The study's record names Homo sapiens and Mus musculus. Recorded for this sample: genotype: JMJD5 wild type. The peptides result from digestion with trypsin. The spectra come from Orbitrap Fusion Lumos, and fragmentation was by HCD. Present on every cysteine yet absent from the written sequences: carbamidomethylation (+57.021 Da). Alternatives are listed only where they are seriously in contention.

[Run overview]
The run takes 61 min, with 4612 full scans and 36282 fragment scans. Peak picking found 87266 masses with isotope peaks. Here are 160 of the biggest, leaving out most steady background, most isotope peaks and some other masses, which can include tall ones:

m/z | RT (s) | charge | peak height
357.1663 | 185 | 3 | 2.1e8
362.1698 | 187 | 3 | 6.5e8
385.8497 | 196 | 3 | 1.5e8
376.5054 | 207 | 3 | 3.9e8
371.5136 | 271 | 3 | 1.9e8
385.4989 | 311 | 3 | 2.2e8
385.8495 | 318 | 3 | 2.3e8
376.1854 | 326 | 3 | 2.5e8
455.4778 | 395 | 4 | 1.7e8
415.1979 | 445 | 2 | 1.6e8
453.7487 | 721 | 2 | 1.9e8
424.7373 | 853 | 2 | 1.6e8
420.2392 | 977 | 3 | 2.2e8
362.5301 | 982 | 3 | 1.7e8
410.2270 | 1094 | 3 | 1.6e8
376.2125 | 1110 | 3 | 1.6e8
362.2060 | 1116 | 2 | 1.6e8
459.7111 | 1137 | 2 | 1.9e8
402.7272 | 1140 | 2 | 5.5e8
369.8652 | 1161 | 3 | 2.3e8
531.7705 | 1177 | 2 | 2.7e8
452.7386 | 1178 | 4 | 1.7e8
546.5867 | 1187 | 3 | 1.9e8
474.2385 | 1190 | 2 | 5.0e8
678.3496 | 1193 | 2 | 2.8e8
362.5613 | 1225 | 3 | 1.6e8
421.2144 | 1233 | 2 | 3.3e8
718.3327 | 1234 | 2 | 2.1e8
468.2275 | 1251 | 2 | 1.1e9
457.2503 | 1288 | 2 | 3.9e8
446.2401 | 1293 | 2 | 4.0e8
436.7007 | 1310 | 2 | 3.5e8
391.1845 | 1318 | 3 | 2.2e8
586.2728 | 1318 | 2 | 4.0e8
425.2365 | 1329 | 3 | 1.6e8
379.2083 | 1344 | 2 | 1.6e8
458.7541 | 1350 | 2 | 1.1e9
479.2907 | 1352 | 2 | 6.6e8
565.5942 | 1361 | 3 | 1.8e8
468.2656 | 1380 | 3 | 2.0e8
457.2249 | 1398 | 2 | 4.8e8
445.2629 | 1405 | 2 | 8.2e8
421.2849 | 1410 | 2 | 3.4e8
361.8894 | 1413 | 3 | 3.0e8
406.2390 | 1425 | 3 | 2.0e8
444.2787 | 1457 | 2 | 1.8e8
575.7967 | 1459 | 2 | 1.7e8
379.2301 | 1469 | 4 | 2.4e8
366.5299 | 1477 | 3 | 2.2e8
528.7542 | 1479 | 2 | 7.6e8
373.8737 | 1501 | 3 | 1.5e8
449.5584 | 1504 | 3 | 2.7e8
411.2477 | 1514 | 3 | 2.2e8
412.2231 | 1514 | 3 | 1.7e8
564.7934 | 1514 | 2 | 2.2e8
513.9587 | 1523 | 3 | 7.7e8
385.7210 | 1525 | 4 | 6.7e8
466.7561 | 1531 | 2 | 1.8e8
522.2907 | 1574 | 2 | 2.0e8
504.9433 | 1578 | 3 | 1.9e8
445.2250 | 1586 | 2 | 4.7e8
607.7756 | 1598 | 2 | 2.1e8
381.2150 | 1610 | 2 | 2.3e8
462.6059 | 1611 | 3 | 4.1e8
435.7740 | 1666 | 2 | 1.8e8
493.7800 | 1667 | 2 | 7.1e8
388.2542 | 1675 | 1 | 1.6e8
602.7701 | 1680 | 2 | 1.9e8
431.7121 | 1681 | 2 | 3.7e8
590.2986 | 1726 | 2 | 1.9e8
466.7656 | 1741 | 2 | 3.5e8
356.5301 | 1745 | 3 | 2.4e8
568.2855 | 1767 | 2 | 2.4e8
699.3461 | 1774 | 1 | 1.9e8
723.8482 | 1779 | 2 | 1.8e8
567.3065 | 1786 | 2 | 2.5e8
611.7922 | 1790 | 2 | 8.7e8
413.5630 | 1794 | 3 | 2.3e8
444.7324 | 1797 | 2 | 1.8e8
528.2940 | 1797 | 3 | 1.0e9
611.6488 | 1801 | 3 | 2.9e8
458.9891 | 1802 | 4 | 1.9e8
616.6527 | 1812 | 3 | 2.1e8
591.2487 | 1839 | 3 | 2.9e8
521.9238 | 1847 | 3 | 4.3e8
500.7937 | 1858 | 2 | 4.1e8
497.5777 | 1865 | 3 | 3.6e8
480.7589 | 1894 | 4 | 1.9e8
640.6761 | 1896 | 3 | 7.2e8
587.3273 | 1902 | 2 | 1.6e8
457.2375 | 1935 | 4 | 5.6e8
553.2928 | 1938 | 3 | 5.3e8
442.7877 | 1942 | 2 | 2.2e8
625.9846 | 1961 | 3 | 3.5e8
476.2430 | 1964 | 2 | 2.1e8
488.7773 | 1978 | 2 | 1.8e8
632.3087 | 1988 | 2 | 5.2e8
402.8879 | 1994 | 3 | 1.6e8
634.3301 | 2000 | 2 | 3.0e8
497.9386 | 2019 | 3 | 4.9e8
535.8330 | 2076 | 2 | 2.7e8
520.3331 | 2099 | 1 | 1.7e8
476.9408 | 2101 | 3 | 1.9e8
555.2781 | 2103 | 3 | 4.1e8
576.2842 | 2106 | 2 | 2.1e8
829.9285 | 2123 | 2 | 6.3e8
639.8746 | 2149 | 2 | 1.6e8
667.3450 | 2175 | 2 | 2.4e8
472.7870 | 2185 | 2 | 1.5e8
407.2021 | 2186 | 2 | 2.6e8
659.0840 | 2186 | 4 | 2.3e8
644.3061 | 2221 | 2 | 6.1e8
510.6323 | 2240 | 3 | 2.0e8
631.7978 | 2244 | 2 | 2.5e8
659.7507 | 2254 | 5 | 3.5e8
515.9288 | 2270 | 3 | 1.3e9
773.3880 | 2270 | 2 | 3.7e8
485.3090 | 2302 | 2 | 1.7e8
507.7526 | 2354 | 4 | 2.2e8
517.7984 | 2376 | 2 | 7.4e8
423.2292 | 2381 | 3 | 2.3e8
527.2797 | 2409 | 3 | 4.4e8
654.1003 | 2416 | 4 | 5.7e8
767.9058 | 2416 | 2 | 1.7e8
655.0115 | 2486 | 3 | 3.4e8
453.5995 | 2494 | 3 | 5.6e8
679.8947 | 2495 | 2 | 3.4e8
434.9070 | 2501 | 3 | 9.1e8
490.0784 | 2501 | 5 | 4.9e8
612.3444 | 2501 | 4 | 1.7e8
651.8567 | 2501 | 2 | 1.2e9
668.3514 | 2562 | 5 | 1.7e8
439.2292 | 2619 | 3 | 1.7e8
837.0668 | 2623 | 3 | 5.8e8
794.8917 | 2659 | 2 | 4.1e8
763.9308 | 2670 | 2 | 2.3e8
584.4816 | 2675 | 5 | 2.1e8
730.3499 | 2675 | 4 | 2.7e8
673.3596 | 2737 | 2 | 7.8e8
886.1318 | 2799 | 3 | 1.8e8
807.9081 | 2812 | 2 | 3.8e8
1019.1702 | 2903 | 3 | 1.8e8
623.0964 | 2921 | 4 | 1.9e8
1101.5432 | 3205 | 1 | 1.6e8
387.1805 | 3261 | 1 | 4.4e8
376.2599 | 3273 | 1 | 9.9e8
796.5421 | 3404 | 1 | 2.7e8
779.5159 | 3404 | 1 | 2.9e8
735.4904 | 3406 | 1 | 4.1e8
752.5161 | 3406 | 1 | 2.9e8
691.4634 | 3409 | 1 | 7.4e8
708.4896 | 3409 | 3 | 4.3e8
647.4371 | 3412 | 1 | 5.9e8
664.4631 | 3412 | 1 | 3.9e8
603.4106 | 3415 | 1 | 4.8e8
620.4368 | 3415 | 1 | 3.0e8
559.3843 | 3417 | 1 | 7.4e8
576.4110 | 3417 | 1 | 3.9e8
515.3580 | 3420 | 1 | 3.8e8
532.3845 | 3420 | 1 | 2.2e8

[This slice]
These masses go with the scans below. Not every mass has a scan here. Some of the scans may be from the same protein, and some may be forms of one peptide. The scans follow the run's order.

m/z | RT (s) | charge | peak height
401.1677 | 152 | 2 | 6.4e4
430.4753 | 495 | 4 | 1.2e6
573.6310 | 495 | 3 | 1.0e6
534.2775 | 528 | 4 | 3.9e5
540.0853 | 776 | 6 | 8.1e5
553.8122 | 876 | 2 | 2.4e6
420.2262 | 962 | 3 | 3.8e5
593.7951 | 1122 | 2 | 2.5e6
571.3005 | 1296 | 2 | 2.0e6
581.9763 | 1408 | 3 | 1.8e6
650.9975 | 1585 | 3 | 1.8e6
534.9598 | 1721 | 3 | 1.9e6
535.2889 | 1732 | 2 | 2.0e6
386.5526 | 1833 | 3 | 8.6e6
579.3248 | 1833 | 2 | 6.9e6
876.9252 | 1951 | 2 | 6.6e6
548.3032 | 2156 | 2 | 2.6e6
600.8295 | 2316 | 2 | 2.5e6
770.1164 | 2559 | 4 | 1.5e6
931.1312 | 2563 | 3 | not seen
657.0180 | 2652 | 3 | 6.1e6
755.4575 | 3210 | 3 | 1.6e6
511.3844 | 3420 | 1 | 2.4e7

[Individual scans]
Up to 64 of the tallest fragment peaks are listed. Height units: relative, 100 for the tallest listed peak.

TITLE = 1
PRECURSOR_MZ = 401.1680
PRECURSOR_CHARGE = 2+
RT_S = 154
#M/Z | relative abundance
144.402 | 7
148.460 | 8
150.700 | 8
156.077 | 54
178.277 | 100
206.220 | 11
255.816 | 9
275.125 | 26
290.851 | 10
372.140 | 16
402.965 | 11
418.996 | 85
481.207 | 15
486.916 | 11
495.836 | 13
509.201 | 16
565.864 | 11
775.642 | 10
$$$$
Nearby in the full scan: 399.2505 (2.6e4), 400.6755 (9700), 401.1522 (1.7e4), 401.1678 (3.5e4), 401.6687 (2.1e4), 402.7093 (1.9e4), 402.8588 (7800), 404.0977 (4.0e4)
Matched peaks: nothing assigned
Likeliest peptide: no confident match

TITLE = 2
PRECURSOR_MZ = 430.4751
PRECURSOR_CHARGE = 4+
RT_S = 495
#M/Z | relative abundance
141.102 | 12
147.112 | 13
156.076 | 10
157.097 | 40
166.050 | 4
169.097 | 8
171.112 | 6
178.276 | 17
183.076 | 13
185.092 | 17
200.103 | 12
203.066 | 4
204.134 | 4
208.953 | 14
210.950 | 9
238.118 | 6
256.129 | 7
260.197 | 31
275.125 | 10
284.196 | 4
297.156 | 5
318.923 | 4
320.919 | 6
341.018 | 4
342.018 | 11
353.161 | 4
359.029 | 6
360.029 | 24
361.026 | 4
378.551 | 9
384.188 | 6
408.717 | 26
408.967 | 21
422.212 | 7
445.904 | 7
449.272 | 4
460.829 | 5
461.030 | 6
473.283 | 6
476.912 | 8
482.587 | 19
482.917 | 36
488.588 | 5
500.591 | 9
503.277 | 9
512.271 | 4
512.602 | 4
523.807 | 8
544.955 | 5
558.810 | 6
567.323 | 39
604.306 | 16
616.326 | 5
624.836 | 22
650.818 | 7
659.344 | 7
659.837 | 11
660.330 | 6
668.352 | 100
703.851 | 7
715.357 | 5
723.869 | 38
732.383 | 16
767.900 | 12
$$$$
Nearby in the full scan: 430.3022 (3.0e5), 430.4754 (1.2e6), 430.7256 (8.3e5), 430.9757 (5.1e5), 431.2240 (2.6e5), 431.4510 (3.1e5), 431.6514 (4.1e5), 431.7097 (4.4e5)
Matched peaks:
m/z 668.352: y(12)^2
m/z 157.097: a(2)
m/z 567.323: y(10)^2
m/z 723.869: y(13)-NH3^2
m/z 408.717: y(15)^4
m/z 624.836: y(11)^2
m/z 408.967: y(15)^4 isotope
m/z 185.092: b(2)
m/z 732.383: y(13)^2
m/z 147.112: y(1)
m/z 767.900: y(14)^2
m/z 141.102: int(PA-CO)
m/z 200.103: int(AQ)
m/z 659.837: y(12)-NH3^2
m/z 378.551: y(10)^3
m/z 169.097: int(PA)
m/z 523.807: y(9)^2
m/z 445.904: y(12)^3
m/z 256.129: b(3)
m/z 659.344: y(12)-H2O^2
m/z 558.810: y(10)-NH3^2
m/z 384.188: b(4)
m/z 238.118: b(3)-H2O
m/z 473.283: y(8)^2
m/z 616.326: y(11)-NH3^2
m/z 297.156: int(PAQ)
m/z 488.588: y(13)^3
m/z 512.602: y(14)^3 isotope
m/z 512.271: y(14)^3
m/z 204.134: y(2)
m/z 203.066: int(SD)
Likeliest peptide: SPAQSDSTTQRRTVGK [0.99]

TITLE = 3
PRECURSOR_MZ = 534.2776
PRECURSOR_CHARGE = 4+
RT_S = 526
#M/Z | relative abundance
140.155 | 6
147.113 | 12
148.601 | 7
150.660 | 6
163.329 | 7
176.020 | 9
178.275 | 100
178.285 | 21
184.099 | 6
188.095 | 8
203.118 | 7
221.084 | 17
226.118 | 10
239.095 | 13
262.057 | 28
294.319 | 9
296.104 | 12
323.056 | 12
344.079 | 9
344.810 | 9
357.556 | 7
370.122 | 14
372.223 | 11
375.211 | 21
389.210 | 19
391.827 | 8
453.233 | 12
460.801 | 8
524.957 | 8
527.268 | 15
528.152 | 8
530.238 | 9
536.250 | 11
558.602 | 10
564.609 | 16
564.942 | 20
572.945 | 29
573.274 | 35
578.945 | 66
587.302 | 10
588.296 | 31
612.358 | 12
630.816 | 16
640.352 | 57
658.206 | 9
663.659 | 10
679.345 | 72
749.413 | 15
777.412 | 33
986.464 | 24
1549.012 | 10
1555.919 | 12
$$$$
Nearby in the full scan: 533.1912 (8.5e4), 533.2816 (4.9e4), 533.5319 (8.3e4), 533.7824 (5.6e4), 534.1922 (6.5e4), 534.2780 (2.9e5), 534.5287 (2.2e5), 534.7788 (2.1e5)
Matched peaks:
m/z 679.345: y(13)^2
m/z 640.352: b(5)
m/z 777.412: b(6)
m/z 588.296: b(16)^3
m/z 389.210: b(6)^2
m/z 630.816: y(12)^2
m/z 749.413: a(6)
m/z 527.268: b(4)
m/z 147.113: y(1)
m/z 453.233: y(13)^3
m/z 612.358: a(5)
m/z 372.223: y(3)
m/z 587.302: y(11)^2
Likeliest peptide: RQNQLHPSSAQSRSGQPQK [0.90]

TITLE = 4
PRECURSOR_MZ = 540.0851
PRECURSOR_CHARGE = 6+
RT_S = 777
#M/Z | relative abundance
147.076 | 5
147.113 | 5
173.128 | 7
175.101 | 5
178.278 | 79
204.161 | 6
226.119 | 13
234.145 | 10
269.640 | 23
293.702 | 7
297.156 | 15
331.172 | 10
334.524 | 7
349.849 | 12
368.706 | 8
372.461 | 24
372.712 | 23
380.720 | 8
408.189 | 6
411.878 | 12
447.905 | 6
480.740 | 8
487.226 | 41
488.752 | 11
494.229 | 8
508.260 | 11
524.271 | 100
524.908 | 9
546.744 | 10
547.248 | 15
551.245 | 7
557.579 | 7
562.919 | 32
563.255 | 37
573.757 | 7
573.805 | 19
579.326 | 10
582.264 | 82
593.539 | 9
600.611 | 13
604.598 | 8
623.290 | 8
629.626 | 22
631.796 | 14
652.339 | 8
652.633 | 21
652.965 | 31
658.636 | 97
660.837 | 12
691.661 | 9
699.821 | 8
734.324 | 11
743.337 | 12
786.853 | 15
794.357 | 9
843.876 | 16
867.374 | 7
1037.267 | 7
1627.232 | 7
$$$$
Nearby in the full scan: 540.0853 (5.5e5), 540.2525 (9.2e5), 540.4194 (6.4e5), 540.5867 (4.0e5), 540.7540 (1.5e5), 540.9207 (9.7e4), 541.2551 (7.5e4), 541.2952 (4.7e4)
Matched peaks:
m/z 658.636: y(18)^3
m/z 582.264: b(11)^2
m/z 487.226: b(5)-H3PO4
m/z 563.255: y(15)^3 isotope
m/z 562.919: y(15)^3
m/z 629.626: y(17)^3
m/z 843.876: y(15)^2
m/z 297.156: int(PQA)
m/z 786.853: y(14)^2
m/z 631.796: b(12)^2
m/z 600.611: y(16)^3
m/z 226.119: int(PQ)
m/z 743.337: y(13)^2
m/z 508.260: y(4)
m/z 546.744: b(10)^2
m/z 234.145: y(2)
m/z 579.326: int(PGKPQA)
m/z 331.172: b(3)
m/z 524.908: y(14)^3
m/z 691.661: y(19)^3
m/z 794.357: y(7)
m/z 699.821: y(12)^2
m/z 623.290: y(5)
m/z 867.374: b(8)
m/z 573.757: b(11)-NH3^2
m/z 147.113: y(1)
Likeliest peptide: SRSSS[Phospho]PGKPQAVSSLNSSHSRSHGNDHHSK [0.65]; alternatively SRSS[Phospho]SPGKPQAVSSLNSSHSRSHGNDHHSK [0.25]

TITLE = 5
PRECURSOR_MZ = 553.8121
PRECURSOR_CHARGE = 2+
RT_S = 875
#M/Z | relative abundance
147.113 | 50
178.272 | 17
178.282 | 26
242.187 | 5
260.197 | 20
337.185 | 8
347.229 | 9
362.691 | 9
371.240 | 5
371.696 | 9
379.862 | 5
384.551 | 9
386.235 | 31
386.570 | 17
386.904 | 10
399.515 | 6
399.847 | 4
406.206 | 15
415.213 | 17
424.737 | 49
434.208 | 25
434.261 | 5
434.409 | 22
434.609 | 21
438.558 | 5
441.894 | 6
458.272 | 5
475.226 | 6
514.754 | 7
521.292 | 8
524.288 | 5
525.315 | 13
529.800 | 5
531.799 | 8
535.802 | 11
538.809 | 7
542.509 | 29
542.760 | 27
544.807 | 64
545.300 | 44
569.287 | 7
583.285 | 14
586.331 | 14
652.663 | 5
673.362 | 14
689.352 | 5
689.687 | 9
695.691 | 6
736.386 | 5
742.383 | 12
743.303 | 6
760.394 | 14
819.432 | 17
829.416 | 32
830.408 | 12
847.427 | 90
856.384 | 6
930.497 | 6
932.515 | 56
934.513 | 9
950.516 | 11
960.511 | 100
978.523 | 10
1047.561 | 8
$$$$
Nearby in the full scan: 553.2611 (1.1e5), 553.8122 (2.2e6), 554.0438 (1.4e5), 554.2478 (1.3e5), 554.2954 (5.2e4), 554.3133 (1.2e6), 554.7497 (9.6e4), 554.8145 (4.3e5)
Matched peaks:
m/z 960.511: b(9)
m/z 847.427: b(8)
m/z 544.807: prec-H2O^2
m/z 932.515: a(9)
m/z 147.113: y(1)
m/z 545.300: prec-NH3^2
m/z 829.416: b(8)-H2O
m/z 260.197: y(2)
m/z 415.213: b(8)-H2O^2
m/z 819.432: a(8)
m/z 673.362: b(6)
m/z 760.394: b(7)
m/z 586.331: b(5)
m/z 742.383: b(7)-H2O
m/z 830.408: b(8)-NH3
m/z 950.516: y(9)
m/z 371.696: b(7)-H2O^2
m/z 347.229: y(3)
m/z 521.292: y(5)
m/z 337.185: b(6)^2
m/z 736.386: y(7)
m/z 458.272: b(4)
m/z 434.261: y(4)
m/z 371.240: b(3)
m/z 242.187: y(2)-H2O
Likeliest peptide: RTISQSSSLK [0.99]

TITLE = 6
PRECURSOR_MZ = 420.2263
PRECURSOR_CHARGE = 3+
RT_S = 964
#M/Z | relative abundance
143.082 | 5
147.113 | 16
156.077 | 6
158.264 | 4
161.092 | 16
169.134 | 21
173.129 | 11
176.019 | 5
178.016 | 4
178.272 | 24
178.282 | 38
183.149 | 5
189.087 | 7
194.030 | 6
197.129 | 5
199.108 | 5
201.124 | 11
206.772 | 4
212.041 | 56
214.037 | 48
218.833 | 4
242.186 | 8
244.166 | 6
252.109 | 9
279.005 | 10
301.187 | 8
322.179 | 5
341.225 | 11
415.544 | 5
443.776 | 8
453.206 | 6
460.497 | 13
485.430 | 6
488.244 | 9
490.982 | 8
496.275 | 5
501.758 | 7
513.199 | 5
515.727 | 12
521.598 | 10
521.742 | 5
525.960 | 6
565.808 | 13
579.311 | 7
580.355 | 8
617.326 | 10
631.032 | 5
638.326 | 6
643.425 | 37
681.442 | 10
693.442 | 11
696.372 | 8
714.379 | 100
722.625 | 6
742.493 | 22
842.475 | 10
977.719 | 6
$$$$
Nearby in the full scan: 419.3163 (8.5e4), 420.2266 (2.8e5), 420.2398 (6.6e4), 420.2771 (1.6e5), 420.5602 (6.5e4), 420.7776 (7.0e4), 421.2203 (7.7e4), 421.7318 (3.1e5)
Matched peaks:
m/z 714.379: y(7)
m/z 161.092: a(2)
m/z 147.113: y(1)
m/z 842.475: y(8)
m/z 617.326: y(6)
m/z 696.372: y(7)-H2O
m/z 301.187: y(3)
m/z 579.311: y(11)^2
m/z 189.087: b(2)
m/z 244.166: y(2)
Likeliest peptide: TSDLKPSQTGPK [0.99]

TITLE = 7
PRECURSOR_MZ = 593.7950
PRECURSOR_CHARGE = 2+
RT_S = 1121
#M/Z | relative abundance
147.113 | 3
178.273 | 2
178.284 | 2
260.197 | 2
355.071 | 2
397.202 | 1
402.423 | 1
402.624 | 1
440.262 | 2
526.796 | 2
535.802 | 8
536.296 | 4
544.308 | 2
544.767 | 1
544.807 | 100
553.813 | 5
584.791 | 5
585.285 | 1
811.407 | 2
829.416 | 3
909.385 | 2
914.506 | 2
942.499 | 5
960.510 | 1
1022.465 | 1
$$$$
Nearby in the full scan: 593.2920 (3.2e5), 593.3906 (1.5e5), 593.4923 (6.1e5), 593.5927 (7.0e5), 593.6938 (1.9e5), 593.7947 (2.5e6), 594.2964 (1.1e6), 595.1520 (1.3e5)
Matched peaks:
m/z 544.807: prec-H3PO4^2
m/z 584.791: prec-H2O^2
m/z 942.499: b(9)-H3PO4
m/z 829.416: b(8)-H3PO4
m/z 147.113: y(1)
m/z 909.385: b(8)-H2O
m/z 260.197: y(2)
m/z 440.262: b(4)-H3PO4
m/z 1022.465: b(9)-H2O
m/z 585.285: prec-NH3^2
Likeliest peptide: RTIS[Phospho]QSSSLK [0.45]; alternatively RTISQS[Phospho]SSLK [0.15]; alternatively RTISQSS[Phospho]SLK [0.05]; alternatively RT[Phospho]ISQSSSLK [0.05]

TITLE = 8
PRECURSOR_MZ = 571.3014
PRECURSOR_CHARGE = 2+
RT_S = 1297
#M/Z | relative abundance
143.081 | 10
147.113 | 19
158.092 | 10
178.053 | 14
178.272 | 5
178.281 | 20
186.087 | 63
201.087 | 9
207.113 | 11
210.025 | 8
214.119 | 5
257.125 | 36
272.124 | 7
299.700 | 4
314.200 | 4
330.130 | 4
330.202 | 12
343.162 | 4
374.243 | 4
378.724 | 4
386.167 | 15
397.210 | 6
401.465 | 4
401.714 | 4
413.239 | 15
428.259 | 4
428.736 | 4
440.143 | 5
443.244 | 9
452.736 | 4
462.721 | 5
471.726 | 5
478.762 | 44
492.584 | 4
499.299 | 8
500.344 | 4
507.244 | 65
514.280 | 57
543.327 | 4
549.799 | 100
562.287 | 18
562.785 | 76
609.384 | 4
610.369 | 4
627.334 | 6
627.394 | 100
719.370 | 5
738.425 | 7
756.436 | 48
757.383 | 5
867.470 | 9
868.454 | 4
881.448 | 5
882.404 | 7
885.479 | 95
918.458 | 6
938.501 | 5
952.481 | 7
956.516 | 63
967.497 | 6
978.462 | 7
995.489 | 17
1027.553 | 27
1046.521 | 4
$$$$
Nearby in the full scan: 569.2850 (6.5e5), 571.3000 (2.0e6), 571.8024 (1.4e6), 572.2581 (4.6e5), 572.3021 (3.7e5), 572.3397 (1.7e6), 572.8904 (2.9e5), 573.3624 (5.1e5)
Matched peaks:
m/z 627.394: y(6)
m/z 885.479: y(8)
m/z 562.785: prec-NH3^2
m/z 186.087: b(2)
m/z 956.516: y(9)
m/z 514.280: y(10)^2
m/z 756.436: y(7)
m/z 478.762: y(9)^2
m/z 257.125: b(3)
m/z 1027.553: y(10)
m/z 147.113: y(1)
m/z 995.489: b(10)
m/z 386.167: b(4)
m/z 158.092: a(2)
m/z 143.081: int(AA)
m/z 443.244: y(8)^2
m/z 867.470: y(8)-H2O
m/z 201.087: int(AE)
m/z 272.124: int(AAE)
m/z 738.425: y(7)-H2O
m/z 978.462: b(10)-NH3
m/z 882.404: b(9)
m/z 967.497: a(10)
m/z 938.501: y(9)-H2O
m/z 314.200: y(6)^2
m/z 330.130: int(AEE)
m/z 378.724: y(7)^2
m/z 868.454: y(8)-NH3
m/z 374.243: y(4)
m/z 610.369: y(6)-NH3
Likeliest peptide: [Carbamyl]-AAAEEPRGGLK [0.85]

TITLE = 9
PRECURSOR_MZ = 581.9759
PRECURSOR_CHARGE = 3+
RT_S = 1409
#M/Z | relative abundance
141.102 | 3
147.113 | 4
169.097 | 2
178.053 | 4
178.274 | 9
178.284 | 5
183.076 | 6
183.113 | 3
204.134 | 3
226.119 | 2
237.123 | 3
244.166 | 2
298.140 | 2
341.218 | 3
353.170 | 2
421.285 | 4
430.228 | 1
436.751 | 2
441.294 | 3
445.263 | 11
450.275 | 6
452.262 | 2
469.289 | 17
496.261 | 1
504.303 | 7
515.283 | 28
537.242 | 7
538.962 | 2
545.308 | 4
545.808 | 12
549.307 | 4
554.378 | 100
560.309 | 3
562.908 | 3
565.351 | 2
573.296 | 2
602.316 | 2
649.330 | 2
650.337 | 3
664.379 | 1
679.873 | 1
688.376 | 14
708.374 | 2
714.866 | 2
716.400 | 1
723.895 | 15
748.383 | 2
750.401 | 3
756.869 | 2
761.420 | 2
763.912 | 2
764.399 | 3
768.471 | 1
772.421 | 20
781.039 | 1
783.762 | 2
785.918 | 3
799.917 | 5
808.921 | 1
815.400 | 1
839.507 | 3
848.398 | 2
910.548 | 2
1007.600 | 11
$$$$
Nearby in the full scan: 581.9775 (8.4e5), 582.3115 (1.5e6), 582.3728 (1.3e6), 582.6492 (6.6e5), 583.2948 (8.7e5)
Matched peaks:
m/z 515.283: y(16)^3
m/z 772.421: y(16)^2
m/z 723.895: y(15)^2
m/z 688.376: y(14)^2
m/z 1007.600: y(10)
m/z 504.303: y(10)^2
m/z 537.242: int(PAGSSH)
m/z 183.076: b(2)-H2O
m/z 147.113: y(1)
m/z 341.218: y(3)
m/z 839.507: y(8)
m/z 298.140: b(3)
m/z 244.166: y(2)
m/z 226.119: int(PAG)
m/z 763.912: y(16)-NH3^2
m/z 538.962: y(17)^3
m/z 910.548: y(9)
m/z 768.471: y(7)
Likeliest peptide: [Acetyl]-SAPAGSSHPAASARIPPK [0.99]

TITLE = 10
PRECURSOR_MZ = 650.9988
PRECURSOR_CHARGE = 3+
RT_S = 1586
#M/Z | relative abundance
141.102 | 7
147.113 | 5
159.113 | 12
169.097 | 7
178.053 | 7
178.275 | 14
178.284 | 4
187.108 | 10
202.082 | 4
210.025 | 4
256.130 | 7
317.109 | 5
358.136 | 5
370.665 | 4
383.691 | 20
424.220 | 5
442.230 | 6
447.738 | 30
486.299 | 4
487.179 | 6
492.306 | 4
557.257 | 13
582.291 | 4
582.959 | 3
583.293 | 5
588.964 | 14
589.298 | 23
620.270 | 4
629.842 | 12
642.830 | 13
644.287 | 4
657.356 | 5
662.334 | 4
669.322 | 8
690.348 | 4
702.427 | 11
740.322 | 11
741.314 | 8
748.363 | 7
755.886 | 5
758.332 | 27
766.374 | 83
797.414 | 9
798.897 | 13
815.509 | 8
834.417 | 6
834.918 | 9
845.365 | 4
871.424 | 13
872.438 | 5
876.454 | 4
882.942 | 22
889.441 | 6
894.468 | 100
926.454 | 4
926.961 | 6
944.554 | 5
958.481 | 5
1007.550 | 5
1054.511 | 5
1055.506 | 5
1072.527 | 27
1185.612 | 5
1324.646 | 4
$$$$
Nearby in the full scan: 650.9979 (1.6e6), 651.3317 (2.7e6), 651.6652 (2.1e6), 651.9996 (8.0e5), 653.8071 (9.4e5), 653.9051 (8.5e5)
Matched peaks:
m/z 894.468: y(8)
m/z 447.738: y(8)^2
m/z 589.298: y(17)^3 isotope
m/z 882.942: y(17)^2
m/z 588.964: y(17)^3
m/z 798.897: y(15)^2
m/z 557.257: int(PASSVD)
m/z 159.113: a(2)
m/z 187.108: b(2)
m/z 834.918: y(16)^2 isotope
m/z 797.414: y(7)
m/z 256.130: int(SPA)
m/z 169.097: b(2)-H2O
m/z 926.961: y(18)^2 isotope
m/z 834.417: y(16)^2
m/z 442.230: b(5)
m/z 424.220: b(5)-H2O
m/z 147.113: y(1)
m/z 1007.550: y(9)
m/z 317.109: int(DSN)
m/z 620.270: int(PSSQGY)
m/z 926.454: y(18)^2
m/z 662.334: y(12)^2
m/z 876.454: y(8)-H2O
Likeliest peptide: VSPASSVDSNIPSSQGYKK [0.99]

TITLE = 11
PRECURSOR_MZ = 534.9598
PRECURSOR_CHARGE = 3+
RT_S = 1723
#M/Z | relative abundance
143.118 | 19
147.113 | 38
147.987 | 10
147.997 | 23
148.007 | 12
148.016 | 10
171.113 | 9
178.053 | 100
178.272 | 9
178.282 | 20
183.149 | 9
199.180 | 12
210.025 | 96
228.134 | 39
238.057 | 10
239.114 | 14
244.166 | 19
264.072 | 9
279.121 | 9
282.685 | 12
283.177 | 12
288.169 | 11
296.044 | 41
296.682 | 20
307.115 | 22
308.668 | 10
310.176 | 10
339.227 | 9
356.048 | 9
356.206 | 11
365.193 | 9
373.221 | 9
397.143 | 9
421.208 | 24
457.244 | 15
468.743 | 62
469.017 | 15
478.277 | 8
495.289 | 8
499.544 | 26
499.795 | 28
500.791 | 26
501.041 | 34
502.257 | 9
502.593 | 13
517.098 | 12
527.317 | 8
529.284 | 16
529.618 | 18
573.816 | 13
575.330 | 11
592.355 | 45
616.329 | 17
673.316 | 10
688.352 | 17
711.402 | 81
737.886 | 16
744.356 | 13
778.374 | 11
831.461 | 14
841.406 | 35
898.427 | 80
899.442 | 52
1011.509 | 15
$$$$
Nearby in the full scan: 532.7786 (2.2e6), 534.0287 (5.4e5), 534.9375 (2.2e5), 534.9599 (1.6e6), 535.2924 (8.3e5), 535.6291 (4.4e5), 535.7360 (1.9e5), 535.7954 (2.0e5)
Matched peaks:
m/z 898.427: y(8)
m/z 592.355: b(5)
m/z 147.113: y(1)
m/z 841.406: y(7)
m/z 421.208: y(7)^2
m/z 296.682: b(5)^2
m/z 529.618: prec-NH3^3 isotope
m/z 688.352: y(12)^2
m/z 529.284: prec-NH3^3
m/z 737.886: y(13)^2
m/z 1011.509: y(9)
m/z 457.244: y(3)
m/z 573.816: b(11)^2
m/z 744.356: y(6)
m/z 575.330: b(5)-NH3
m/z 288.169: b(5)-NH3^2
m/z 673.316: y(5)
m/z 310.176: y(2)
m/z 365.193: int(VQH)
m/z 373.221: b(7)-NH3^2
m/z 478.277: int(VQHL)
Likeliest peptide: KVVQHLGPATDFYK [0.99]

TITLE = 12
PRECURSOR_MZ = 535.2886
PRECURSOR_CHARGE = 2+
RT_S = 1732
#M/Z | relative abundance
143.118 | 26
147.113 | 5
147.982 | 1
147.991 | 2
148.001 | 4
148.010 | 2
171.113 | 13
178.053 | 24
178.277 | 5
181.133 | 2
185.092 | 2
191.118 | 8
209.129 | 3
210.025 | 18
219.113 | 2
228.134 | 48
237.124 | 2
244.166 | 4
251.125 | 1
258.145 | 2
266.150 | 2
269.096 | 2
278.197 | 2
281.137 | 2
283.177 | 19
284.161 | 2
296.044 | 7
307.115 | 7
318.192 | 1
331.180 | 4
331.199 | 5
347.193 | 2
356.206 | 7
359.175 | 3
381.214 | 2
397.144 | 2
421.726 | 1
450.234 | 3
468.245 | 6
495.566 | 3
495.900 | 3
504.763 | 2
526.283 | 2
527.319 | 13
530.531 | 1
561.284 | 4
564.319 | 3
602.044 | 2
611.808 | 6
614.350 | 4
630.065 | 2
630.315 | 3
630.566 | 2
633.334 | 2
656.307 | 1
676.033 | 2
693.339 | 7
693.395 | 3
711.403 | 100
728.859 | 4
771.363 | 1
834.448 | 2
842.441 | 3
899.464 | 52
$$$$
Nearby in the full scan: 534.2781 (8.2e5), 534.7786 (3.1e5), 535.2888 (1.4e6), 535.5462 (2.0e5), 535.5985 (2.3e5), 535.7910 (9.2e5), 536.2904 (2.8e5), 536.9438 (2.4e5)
Matched peaks:
m/z 711.403: y(7)
m/z 899.464: y(9)
m/z 228.134: b(3)
m/z 143.118: a(2)
m/z 527.319: y(5)
m/z 171.113: b(2)
m/z 356.206: y(7)^2
m/z 468.245: int(PSPVS)
m/z 147.113: y(1)
m/z 331.199: y(3)
m/z 331.180: a(4)
m/z 244.166: y(2)
m/z 614.350: y(6)
m/z 693.395: y(7)-H2O
m/z 842.441: y(8)
m/z 450.234: y(9)^2
m/z 359.175: b(4)
m/z 284.161: int(SPV)
m/z 266.150: int(SPV-H2O)
m/z 381.214: int(PSPV)
m/z 526.283: prec-H2O^2
m/z 185.092: int(PS)
m/z 421.726: y(8)^2
Likeliest peptide: AVGMPSPVSPK [0.99]

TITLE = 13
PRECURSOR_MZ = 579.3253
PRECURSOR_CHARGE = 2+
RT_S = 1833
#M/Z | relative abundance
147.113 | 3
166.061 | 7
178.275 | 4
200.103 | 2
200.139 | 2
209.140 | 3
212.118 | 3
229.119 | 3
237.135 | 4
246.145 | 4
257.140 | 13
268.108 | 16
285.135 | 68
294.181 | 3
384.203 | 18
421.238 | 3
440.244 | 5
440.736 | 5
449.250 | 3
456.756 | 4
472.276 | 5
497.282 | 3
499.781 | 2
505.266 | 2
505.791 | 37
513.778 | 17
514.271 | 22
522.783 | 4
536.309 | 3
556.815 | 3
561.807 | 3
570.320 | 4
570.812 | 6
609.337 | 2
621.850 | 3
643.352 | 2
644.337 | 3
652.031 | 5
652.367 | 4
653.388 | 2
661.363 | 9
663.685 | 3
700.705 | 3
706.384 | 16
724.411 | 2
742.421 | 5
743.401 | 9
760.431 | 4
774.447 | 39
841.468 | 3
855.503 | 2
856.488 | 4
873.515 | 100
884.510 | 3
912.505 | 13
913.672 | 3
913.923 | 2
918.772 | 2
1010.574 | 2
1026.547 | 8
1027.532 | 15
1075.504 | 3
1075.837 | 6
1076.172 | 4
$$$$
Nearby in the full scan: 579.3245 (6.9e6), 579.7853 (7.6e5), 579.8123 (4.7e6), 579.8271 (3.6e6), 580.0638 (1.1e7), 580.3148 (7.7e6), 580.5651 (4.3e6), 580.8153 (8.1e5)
Matched peaks:
m/z 873.515: y(8)
m/z 285.135: b(2)
m/z 774.447: y(7)
m/z 505.791: y(9)^2
m/z 384.203: b(3)
m/z 513.778: b(9)^2
m/z 257.140: a(2)
m/z 912.505: b(8)
m/z 661.363: y(6)
m/z 1026.547: b(9)
m/z 570.812: prec-NH3^2
m/z 456.756: b(8)^2
m/z 570.320: prec-H2O^2
m/z 246.145: y(2)
m/z 856.488: y(8)-NH3
m/z 237.135: int(HV)
m/z 884.510: a(8)
m/z 644.337: y(6)-NH3
m/z 209.140: int(HV-CO)
m/z 841.468: b(7)
m/z 229.119: y(2)-NH3
m/z 421.238: b(7)^2
m/z 653.388: b(5)
m/z 1010.574: y(9)
m/z 643.352: y(6)-H2O
m/z 855.503: y(8)-H2O
m/z 505.266: y(5)
Likeliest peptide: FHVLRTSANL [0.99]

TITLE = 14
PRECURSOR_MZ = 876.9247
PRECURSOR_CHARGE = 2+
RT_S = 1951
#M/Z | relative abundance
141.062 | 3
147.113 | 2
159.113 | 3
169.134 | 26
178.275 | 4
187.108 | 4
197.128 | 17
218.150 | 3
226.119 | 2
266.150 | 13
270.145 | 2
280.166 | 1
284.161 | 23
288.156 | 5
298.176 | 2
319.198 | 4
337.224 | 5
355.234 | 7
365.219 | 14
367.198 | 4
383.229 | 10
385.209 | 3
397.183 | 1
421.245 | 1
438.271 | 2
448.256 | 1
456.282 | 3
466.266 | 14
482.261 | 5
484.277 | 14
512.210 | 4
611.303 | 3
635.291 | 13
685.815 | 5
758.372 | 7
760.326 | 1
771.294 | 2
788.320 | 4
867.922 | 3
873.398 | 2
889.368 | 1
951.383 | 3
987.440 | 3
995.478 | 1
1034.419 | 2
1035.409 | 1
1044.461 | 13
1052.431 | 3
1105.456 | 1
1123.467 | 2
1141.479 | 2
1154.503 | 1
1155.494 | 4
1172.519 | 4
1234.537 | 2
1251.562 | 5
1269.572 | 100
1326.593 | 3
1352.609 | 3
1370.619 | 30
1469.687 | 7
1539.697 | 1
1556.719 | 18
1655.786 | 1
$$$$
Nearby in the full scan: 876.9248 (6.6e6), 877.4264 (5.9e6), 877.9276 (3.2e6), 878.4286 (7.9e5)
Matched peaks:
m/z 1269.572: y(11)
m/z 1370.619: y(12)
m/z 169.134: a(2)
m/z 284.161: b(3)
m/z 1556.719: y(14)
m/z 197.128: b(2)
m/z 365.219: b(4)-H2O
m/z 484.277: b(5)
m/z 466.266: b(5)-H2O
m/z 635.291: y(11)^2
m/z 1044.461: y(9)
m/z 266.150: b(3)-H2O
m/z 383.229: b(4)
m/z 1469.687: y(13)
m/z 758.372: y(6)
m/z 355.234: a(4)
m/z 1251.562: y(11)-H2O
m/z 482.261: y(4)
m/z 288.156: int(SVT)
m/z 685.815: y(12)^2
m/z 319.198: y(3)
m/z 1155.494: y(10)-NH3
m/z 187.108: int(VS)
m/z 512.210: int(PQGND)
m/z 1172.519: y(10)
m/z 456.282: a(5)
m/z 385.209: int(SVTP)
m/z 611.303: y(5)
m/z 218.150: y(2)
m/z 159.113: int(VS-CO)
m/z 1352.609: y(12)-H2O
m/z 987.440: y(8)
m/z 867.922: prec-H2O^2
m/z 873.398: y(7)
m/z 226.119: int(PQ)
m/z 147.113: y(1)
m/z 270.145: int(SVT-H2O)
m/z 298.176: int(VTP)
m/z 1655.786: y(15)
m/z 1154.503: y(10)-H2O
m/z 397.183: int(PQGN)
m/z 1539.697: y(14)-NH3
m/z 995.478: b(10)
m/z 280.166: int(VTP-H2O)
Likeliest peptide: PVSVTPQGNDFEYTAK [0.99]

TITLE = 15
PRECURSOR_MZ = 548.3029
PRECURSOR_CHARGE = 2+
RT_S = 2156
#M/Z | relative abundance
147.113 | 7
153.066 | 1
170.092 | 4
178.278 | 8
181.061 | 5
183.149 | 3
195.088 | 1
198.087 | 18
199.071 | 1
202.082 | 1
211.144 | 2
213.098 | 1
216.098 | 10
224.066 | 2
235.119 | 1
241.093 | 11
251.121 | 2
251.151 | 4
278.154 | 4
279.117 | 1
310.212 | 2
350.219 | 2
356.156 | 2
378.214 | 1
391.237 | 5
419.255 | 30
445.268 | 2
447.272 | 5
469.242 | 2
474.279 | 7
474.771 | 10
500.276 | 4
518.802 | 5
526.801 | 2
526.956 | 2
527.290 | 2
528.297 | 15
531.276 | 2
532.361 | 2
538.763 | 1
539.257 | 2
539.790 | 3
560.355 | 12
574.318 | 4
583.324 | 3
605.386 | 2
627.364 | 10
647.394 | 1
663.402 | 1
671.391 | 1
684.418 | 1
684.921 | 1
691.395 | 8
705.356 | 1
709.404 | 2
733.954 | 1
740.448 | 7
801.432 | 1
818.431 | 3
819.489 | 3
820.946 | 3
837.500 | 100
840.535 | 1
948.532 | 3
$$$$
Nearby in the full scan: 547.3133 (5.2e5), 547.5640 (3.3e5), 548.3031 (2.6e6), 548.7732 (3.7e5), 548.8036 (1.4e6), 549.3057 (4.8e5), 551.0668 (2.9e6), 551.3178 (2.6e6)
Matched peaks:
m/z 837.500: y(7)
m/z 419.255: y(7)^2
m/z 528.297: y(4)
m/z 560.355: int(PLVHL)
m/z 241.093: b(2)-H2O
m/z 627.364: y(5)
m/z 474.771: y(8)-NH3^2
m/z 691.395: int(PLVHLM)
m/z 147.113: y(1)
m/z 740.448: y(6)
m/z 391.237: y(3)
m/z 447.272: int(PLVH)
m/z 278.154: y(2)
m/z 251.151: int(HL)
m/z 539.790: prec-NH3^2
m/z 183.149: int(PL-CO)
m/z 948.532: y(8)-NH3
m/z 211.144: int(PL)
m/z 356.156: b(3)
m/z 469.242: b(4)
m/z 350.219: int(LVH)
m/z 310.212: int(PLV)
m/z 801.432: b(7)-NH3
Likeliest peptide: [Carbamyl]-SQPLVHLMK [0.90]

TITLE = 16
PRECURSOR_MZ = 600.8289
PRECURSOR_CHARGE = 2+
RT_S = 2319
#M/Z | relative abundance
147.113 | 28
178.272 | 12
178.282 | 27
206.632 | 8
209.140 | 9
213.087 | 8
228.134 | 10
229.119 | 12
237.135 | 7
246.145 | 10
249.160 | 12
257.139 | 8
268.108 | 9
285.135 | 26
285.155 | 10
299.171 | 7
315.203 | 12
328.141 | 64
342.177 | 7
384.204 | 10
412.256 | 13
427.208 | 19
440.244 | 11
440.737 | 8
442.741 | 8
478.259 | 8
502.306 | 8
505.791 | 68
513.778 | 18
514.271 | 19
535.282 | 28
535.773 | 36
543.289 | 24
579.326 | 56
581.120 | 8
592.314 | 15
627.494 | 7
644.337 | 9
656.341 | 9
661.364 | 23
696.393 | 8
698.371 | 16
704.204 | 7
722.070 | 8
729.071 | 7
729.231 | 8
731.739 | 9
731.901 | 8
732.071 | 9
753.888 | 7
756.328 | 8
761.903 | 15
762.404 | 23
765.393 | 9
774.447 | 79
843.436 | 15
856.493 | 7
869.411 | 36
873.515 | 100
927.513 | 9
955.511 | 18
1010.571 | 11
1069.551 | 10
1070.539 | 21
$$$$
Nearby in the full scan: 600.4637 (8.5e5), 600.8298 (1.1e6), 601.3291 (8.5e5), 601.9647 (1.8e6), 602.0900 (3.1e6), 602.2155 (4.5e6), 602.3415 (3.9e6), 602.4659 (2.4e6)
Against scan 13, the neutral mass is about 43.01 Da heavier. Shared peaks include scan 13's y(2), y(6), y(7), y(8), y(9) and y(9)^2. Shifted by that mass, divided by the ion's charge: scan 13's b(2) to 328.141, b(3) to 427.208, b(5) to 696.393, b(7)^2 to 442.741, b(8) to 955.511.
Matched peaks:
m/z 873.515: y(8)
m/z 774.447: y(7)
m/z 505.791: y(9)^2
m/z 328.141: b(2)
m/z 535.282: b(9)^2
m/z 661.364: y(6)
m/z 427.208: b(3)
m/z 955.511: b(8)
m/z 592.314: prec-NH3^2
m/z 229.119: y(2)-NH3
m/z 1010.571: y(9)
m/z 246.145: y(2)
m/z 1069.551: b(9)
m/z 228.134: y(2)-H2O
m/z 927.513: a(8)
m/z 209.140: int(HV-CO)
m/z 644.337: y(6)-NH3
m/z 442.741: b(7)^2
m/z 478.259: b(8)^2
m/z 696.393: b(5)
m/z 237.135: int(HV)
m/z 299.171: y(3)-H2O
m/z 856.493: y(8)-NH3
Likeliest peptide: [Carbamyl]-FHVLRTSANL [0.90]

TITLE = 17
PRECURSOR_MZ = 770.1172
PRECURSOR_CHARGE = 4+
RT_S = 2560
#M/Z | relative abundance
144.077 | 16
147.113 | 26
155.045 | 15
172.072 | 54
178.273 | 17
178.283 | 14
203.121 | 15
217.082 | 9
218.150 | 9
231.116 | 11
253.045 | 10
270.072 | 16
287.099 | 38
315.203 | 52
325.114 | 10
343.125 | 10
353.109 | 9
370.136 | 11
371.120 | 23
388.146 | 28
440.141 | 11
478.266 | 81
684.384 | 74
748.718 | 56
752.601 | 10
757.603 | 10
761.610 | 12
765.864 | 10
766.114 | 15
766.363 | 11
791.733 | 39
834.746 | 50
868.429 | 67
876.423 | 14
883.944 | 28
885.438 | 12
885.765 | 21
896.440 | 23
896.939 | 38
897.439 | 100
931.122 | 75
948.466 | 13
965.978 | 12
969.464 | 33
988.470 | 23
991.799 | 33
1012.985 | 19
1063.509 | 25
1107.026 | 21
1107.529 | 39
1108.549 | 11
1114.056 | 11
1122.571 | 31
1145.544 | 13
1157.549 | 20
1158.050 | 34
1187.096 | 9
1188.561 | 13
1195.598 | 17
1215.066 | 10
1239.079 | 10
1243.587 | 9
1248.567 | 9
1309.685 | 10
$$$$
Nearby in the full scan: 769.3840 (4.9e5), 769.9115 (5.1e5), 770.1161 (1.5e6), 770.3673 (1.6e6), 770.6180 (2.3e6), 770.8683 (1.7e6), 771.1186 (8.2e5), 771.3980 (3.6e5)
Matched peaks:
m/z 897.439: y(22)^3
m/z 478.266: y(4)
m/z 931.122: y(23)^3
m/z 868.429: y(21)^3
m/z 748.718: y(18)^3
m/z 172.072: b(2)
m/z 315.203: y(3)
m/z 834.746: y(20)^3
m/z 791.733: y(19)^3
m/z 287.099: b(3)
m/z 969.464: y(24)^3
m/z 1122.571: y(18)^2
m/z 388.146: b(4)
m/z 147.113: y(1)
m/z 371.120: b(4)-NH3
m/z 988.470: y(25)^3
m/z 270.072: b(3)-NH3
m/z 144.077: a(2)
m/z 766.114: prec-NH3^4 isotope
m/z 155.045: b(2)-NH3
m/z 876.423: y(7)
m/z 766.363: prec-NH3^4 2nd isotope
m/z 1114.056: y(18)-NH3^2
m/z 370.136: b(4)-H2O
m/z 765.864: prec-NH3^4
m/z 217.082: int(DT)
m/z 1187.096: y(19)^2
m/z 218.150: y(2)
Likeliest peptide: NGDTSTEEPMLNVQRIRMEPWDYPAK [0.99]

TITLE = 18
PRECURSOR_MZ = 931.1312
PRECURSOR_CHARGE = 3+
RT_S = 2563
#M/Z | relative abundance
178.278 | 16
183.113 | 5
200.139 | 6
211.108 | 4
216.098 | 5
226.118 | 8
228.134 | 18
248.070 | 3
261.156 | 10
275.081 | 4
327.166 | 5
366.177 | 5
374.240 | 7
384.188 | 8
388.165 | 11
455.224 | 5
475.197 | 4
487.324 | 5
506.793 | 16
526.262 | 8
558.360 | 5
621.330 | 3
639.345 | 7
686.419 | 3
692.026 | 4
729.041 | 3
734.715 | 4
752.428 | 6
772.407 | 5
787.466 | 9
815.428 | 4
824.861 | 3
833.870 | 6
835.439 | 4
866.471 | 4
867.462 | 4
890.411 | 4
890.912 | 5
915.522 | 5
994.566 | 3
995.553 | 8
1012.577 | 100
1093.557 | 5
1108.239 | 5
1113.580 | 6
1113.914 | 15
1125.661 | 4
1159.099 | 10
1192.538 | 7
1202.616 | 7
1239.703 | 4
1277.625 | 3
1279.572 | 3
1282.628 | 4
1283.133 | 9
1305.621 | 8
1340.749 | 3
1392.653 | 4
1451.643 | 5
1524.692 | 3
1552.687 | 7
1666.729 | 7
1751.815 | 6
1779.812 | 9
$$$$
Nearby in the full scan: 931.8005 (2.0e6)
Matched peaks:
m/z 1012.577: y(9)
m/z 228.134: b(2)
m/z 506.793: y(9)^2
m/z 388.165: b(3)
m/z 1159.099: y(20)^2
m/z 261.156: y(2)
m/z 787.466: y(7)
m/z 1283.133: y(22)^2 isotope
m/z 1779.812: b(15)
m/z 226.118: int(PQ)
m/z 995.553: y(9)-NH3
m/z 526.262: int(PQTQA)
m/z 639.345: int(PQTQAL)
m/z 1552.687: b(13)
m/z 1202.616: y(21)^2
m/z 1666.729: b(14)
m/z 374.240: y(3)
m/z 1751.815: a(15)
m/z 200.139: a(2)
m/z 833.870: b(14)^2
m/z 487.324: y(4)
m/z 558.360: y(5)
m/z 455.224: int(PQTQ)
m/z 327.166: int(PQT)
m/z 890.912: b(15)^2 isotope
m/z 216.098: int(TN)
m/z 1451.643: b(12)
m/z 915.522: y(8)
m/z 1282.628: y(22)^2
m/z 1125.661: y(10)
m/z 211.108: b(2)-NH3
m/z 890.411: b(15)^2
m/z 475.197: b(4)
m/z 275.081: int(NC)
m/z 1239.703: y(11)
m/z 1524.692: a(13)
m/z 686.419: y(6)
m/z 994.566: y(9)-H2O
m/z 824.861: b(14)-H2O^2
m/z 1340.749: y(12)
m/z 248.070: int(CS)
Likeliest peptide: LNCSPDSFRCTLTNIPQTQALLNK [0.99]

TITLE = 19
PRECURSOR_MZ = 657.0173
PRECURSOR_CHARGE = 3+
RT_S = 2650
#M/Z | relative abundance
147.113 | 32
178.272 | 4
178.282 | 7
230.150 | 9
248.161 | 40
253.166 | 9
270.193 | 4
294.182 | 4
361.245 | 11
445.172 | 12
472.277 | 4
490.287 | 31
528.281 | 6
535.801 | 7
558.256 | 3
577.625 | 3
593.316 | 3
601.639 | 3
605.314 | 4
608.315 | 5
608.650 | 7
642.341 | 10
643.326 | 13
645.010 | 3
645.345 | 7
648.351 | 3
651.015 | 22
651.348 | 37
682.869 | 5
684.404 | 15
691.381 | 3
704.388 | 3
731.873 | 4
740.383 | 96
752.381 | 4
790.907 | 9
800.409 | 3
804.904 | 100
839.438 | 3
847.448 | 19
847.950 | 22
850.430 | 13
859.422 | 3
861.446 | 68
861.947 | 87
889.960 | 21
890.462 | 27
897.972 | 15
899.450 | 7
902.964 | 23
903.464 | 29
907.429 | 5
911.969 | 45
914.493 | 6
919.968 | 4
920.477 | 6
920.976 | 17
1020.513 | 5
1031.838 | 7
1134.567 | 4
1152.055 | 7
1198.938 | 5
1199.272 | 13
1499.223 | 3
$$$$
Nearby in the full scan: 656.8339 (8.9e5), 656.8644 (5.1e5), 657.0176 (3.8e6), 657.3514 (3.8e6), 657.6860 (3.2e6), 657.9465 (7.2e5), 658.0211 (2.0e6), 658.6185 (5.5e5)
Matched peaks:
m/z 804.904: b(13)^2
m/z 740.383: b(12)^2
m/z 861.947: b(14)^2 isotope
m/z 861.446: b(14)^2
m/z 911.969: b(15)^2
m/z 248.161: y(2)
m/z 651.348: prec-NH3^3
m/z 147.113: y(1)
m/z 490.287: y(4)
m/z 903.464: b(15)-NH3^2
m/z 902.964: b(15)-H2O^2
m/z 651.015: prec-H2O^3
m/z 684.404: b(6)
m/z 850.430: y(14)^2
m/z 643.326: y(10)^2
m/z 361.245: y(3)
m/z 790.907: y(13)-H2O^2
m/z 253.166: b(2)-NH3
m/z 230.150: y(2)-H2O
m/z 535.801: b(9)^2
m/z 899.450: y(7)
m/z 528.281: y(8)^2
m/z 914.493: b(8)
m/z 920.477: y(15)-NH3^2 isotope
m/z 682.869: b(11)^2
m/z 270.193: b(2)
m/z 731.873: b(12)-NH3^2
m/z 472.277: y(4)-H2O
m/z 752.381: y(6)
m/z 605.314: y(5)
m/z 919.968: y(15)-NH3^2
Likeliest peptide: IRTLAETERFFDELTK [0.99]

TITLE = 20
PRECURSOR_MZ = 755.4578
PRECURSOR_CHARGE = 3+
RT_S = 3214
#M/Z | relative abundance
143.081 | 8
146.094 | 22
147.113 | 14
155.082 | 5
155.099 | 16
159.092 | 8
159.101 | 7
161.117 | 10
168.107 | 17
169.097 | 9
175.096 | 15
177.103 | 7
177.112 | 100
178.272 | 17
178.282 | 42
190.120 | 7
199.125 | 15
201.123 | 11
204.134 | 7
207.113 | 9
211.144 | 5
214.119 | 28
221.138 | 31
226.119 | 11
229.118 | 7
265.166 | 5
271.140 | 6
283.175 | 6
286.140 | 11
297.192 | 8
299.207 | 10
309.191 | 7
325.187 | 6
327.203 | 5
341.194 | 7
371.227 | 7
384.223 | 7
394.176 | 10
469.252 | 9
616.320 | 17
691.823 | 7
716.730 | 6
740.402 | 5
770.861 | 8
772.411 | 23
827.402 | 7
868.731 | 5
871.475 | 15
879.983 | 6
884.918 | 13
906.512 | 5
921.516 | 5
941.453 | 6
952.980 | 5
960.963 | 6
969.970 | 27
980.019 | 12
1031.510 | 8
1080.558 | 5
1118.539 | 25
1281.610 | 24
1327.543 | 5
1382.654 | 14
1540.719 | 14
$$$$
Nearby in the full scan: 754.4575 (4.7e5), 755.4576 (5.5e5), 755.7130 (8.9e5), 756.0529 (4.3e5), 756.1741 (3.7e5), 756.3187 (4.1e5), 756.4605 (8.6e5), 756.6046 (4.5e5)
Matched peaks: nothing assigned
Likeliest peptide: no peptide assigned

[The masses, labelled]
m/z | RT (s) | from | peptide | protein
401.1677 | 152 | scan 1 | no label | -
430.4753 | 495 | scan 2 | SPAQSDSTTQRRTVGK | AFF4
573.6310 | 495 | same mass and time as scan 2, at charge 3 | SPAQSDSTTQRRTVGK | AFF4
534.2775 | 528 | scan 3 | RQNQLHPSSAQSRSGQPQK | APC
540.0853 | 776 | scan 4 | SRSSS[Phospho]PGKPQAVSSLNSSHSRSHGNDHHSK (site uncertain) | AFF4
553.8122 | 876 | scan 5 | RTISQSSSLK | AFF4
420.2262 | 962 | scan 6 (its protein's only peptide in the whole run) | TSDLKPSQTGPK | STOX1 (rests on one peptide)
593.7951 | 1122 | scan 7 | RTIS[Phospho]QSSSLK (only a guess) | AFF4, if the peptide is right
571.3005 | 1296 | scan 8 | [Carbamyl]-AAAEEPRGGLK | AFF4
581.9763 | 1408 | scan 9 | [Acetyl]-SAPAGSSHPAASARIPPK | SEC24B
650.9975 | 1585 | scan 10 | VSPASSVDSNIPSSQGYKK | AFF4
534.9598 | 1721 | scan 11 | KVVQHLGPATDFYK | SEC24B
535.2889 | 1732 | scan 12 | AVGMPSPVSPK | AFF4
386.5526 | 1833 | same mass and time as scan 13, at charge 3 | FHVLRTSANL | MPHOSPH9
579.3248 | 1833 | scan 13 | FHVLRTSANL | MPHOSPH9
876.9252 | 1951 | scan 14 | PVSVTPQGNDFEYTAK | MPHOSPH9
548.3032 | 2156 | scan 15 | [Carbamyl]-SQPLVHLMK | SEC24B
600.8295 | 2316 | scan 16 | [Carbamyl]-FHVLRTSANL | MPHOSPH9
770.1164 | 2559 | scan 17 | NGDTSTEEPMLNVQRIRMEPWDYPAK | MRPS34
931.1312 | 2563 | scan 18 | LNCSPDSFRCTLTNIPQTQALLNK | SEC24B
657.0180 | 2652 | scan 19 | IRTLAETERFFDELTK | MPHOSPH9
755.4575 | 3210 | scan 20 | no label | -
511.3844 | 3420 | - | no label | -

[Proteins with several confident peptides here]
- Scans 2, 4, 5, 8, 10 and 12: 6 peptides of AF4/FMR2 family member 4 (AFF4, Q9UHB7). These scans cover residues 176-205, 486-504, 549-564, 573-583, 833-842 and 1050-1060 of its 1163 residues. Scan 7 may belong here too.
- Scans 9, 11, 15 and 18: 4 peptides of Protein transport protein Sec24B (SEC24B, O95487). These scans cover residues 2-19, 553-576, 836-849 and 1107-1115 of its 1268 residues.
- Scans 13, 14, 16 and 19: 3 peptides of M-phase phosphoprotein 9 (MPHOSPH9, Q99550). These scans cover residues 1092-1123 and 1174-1183 of its 1183 residues.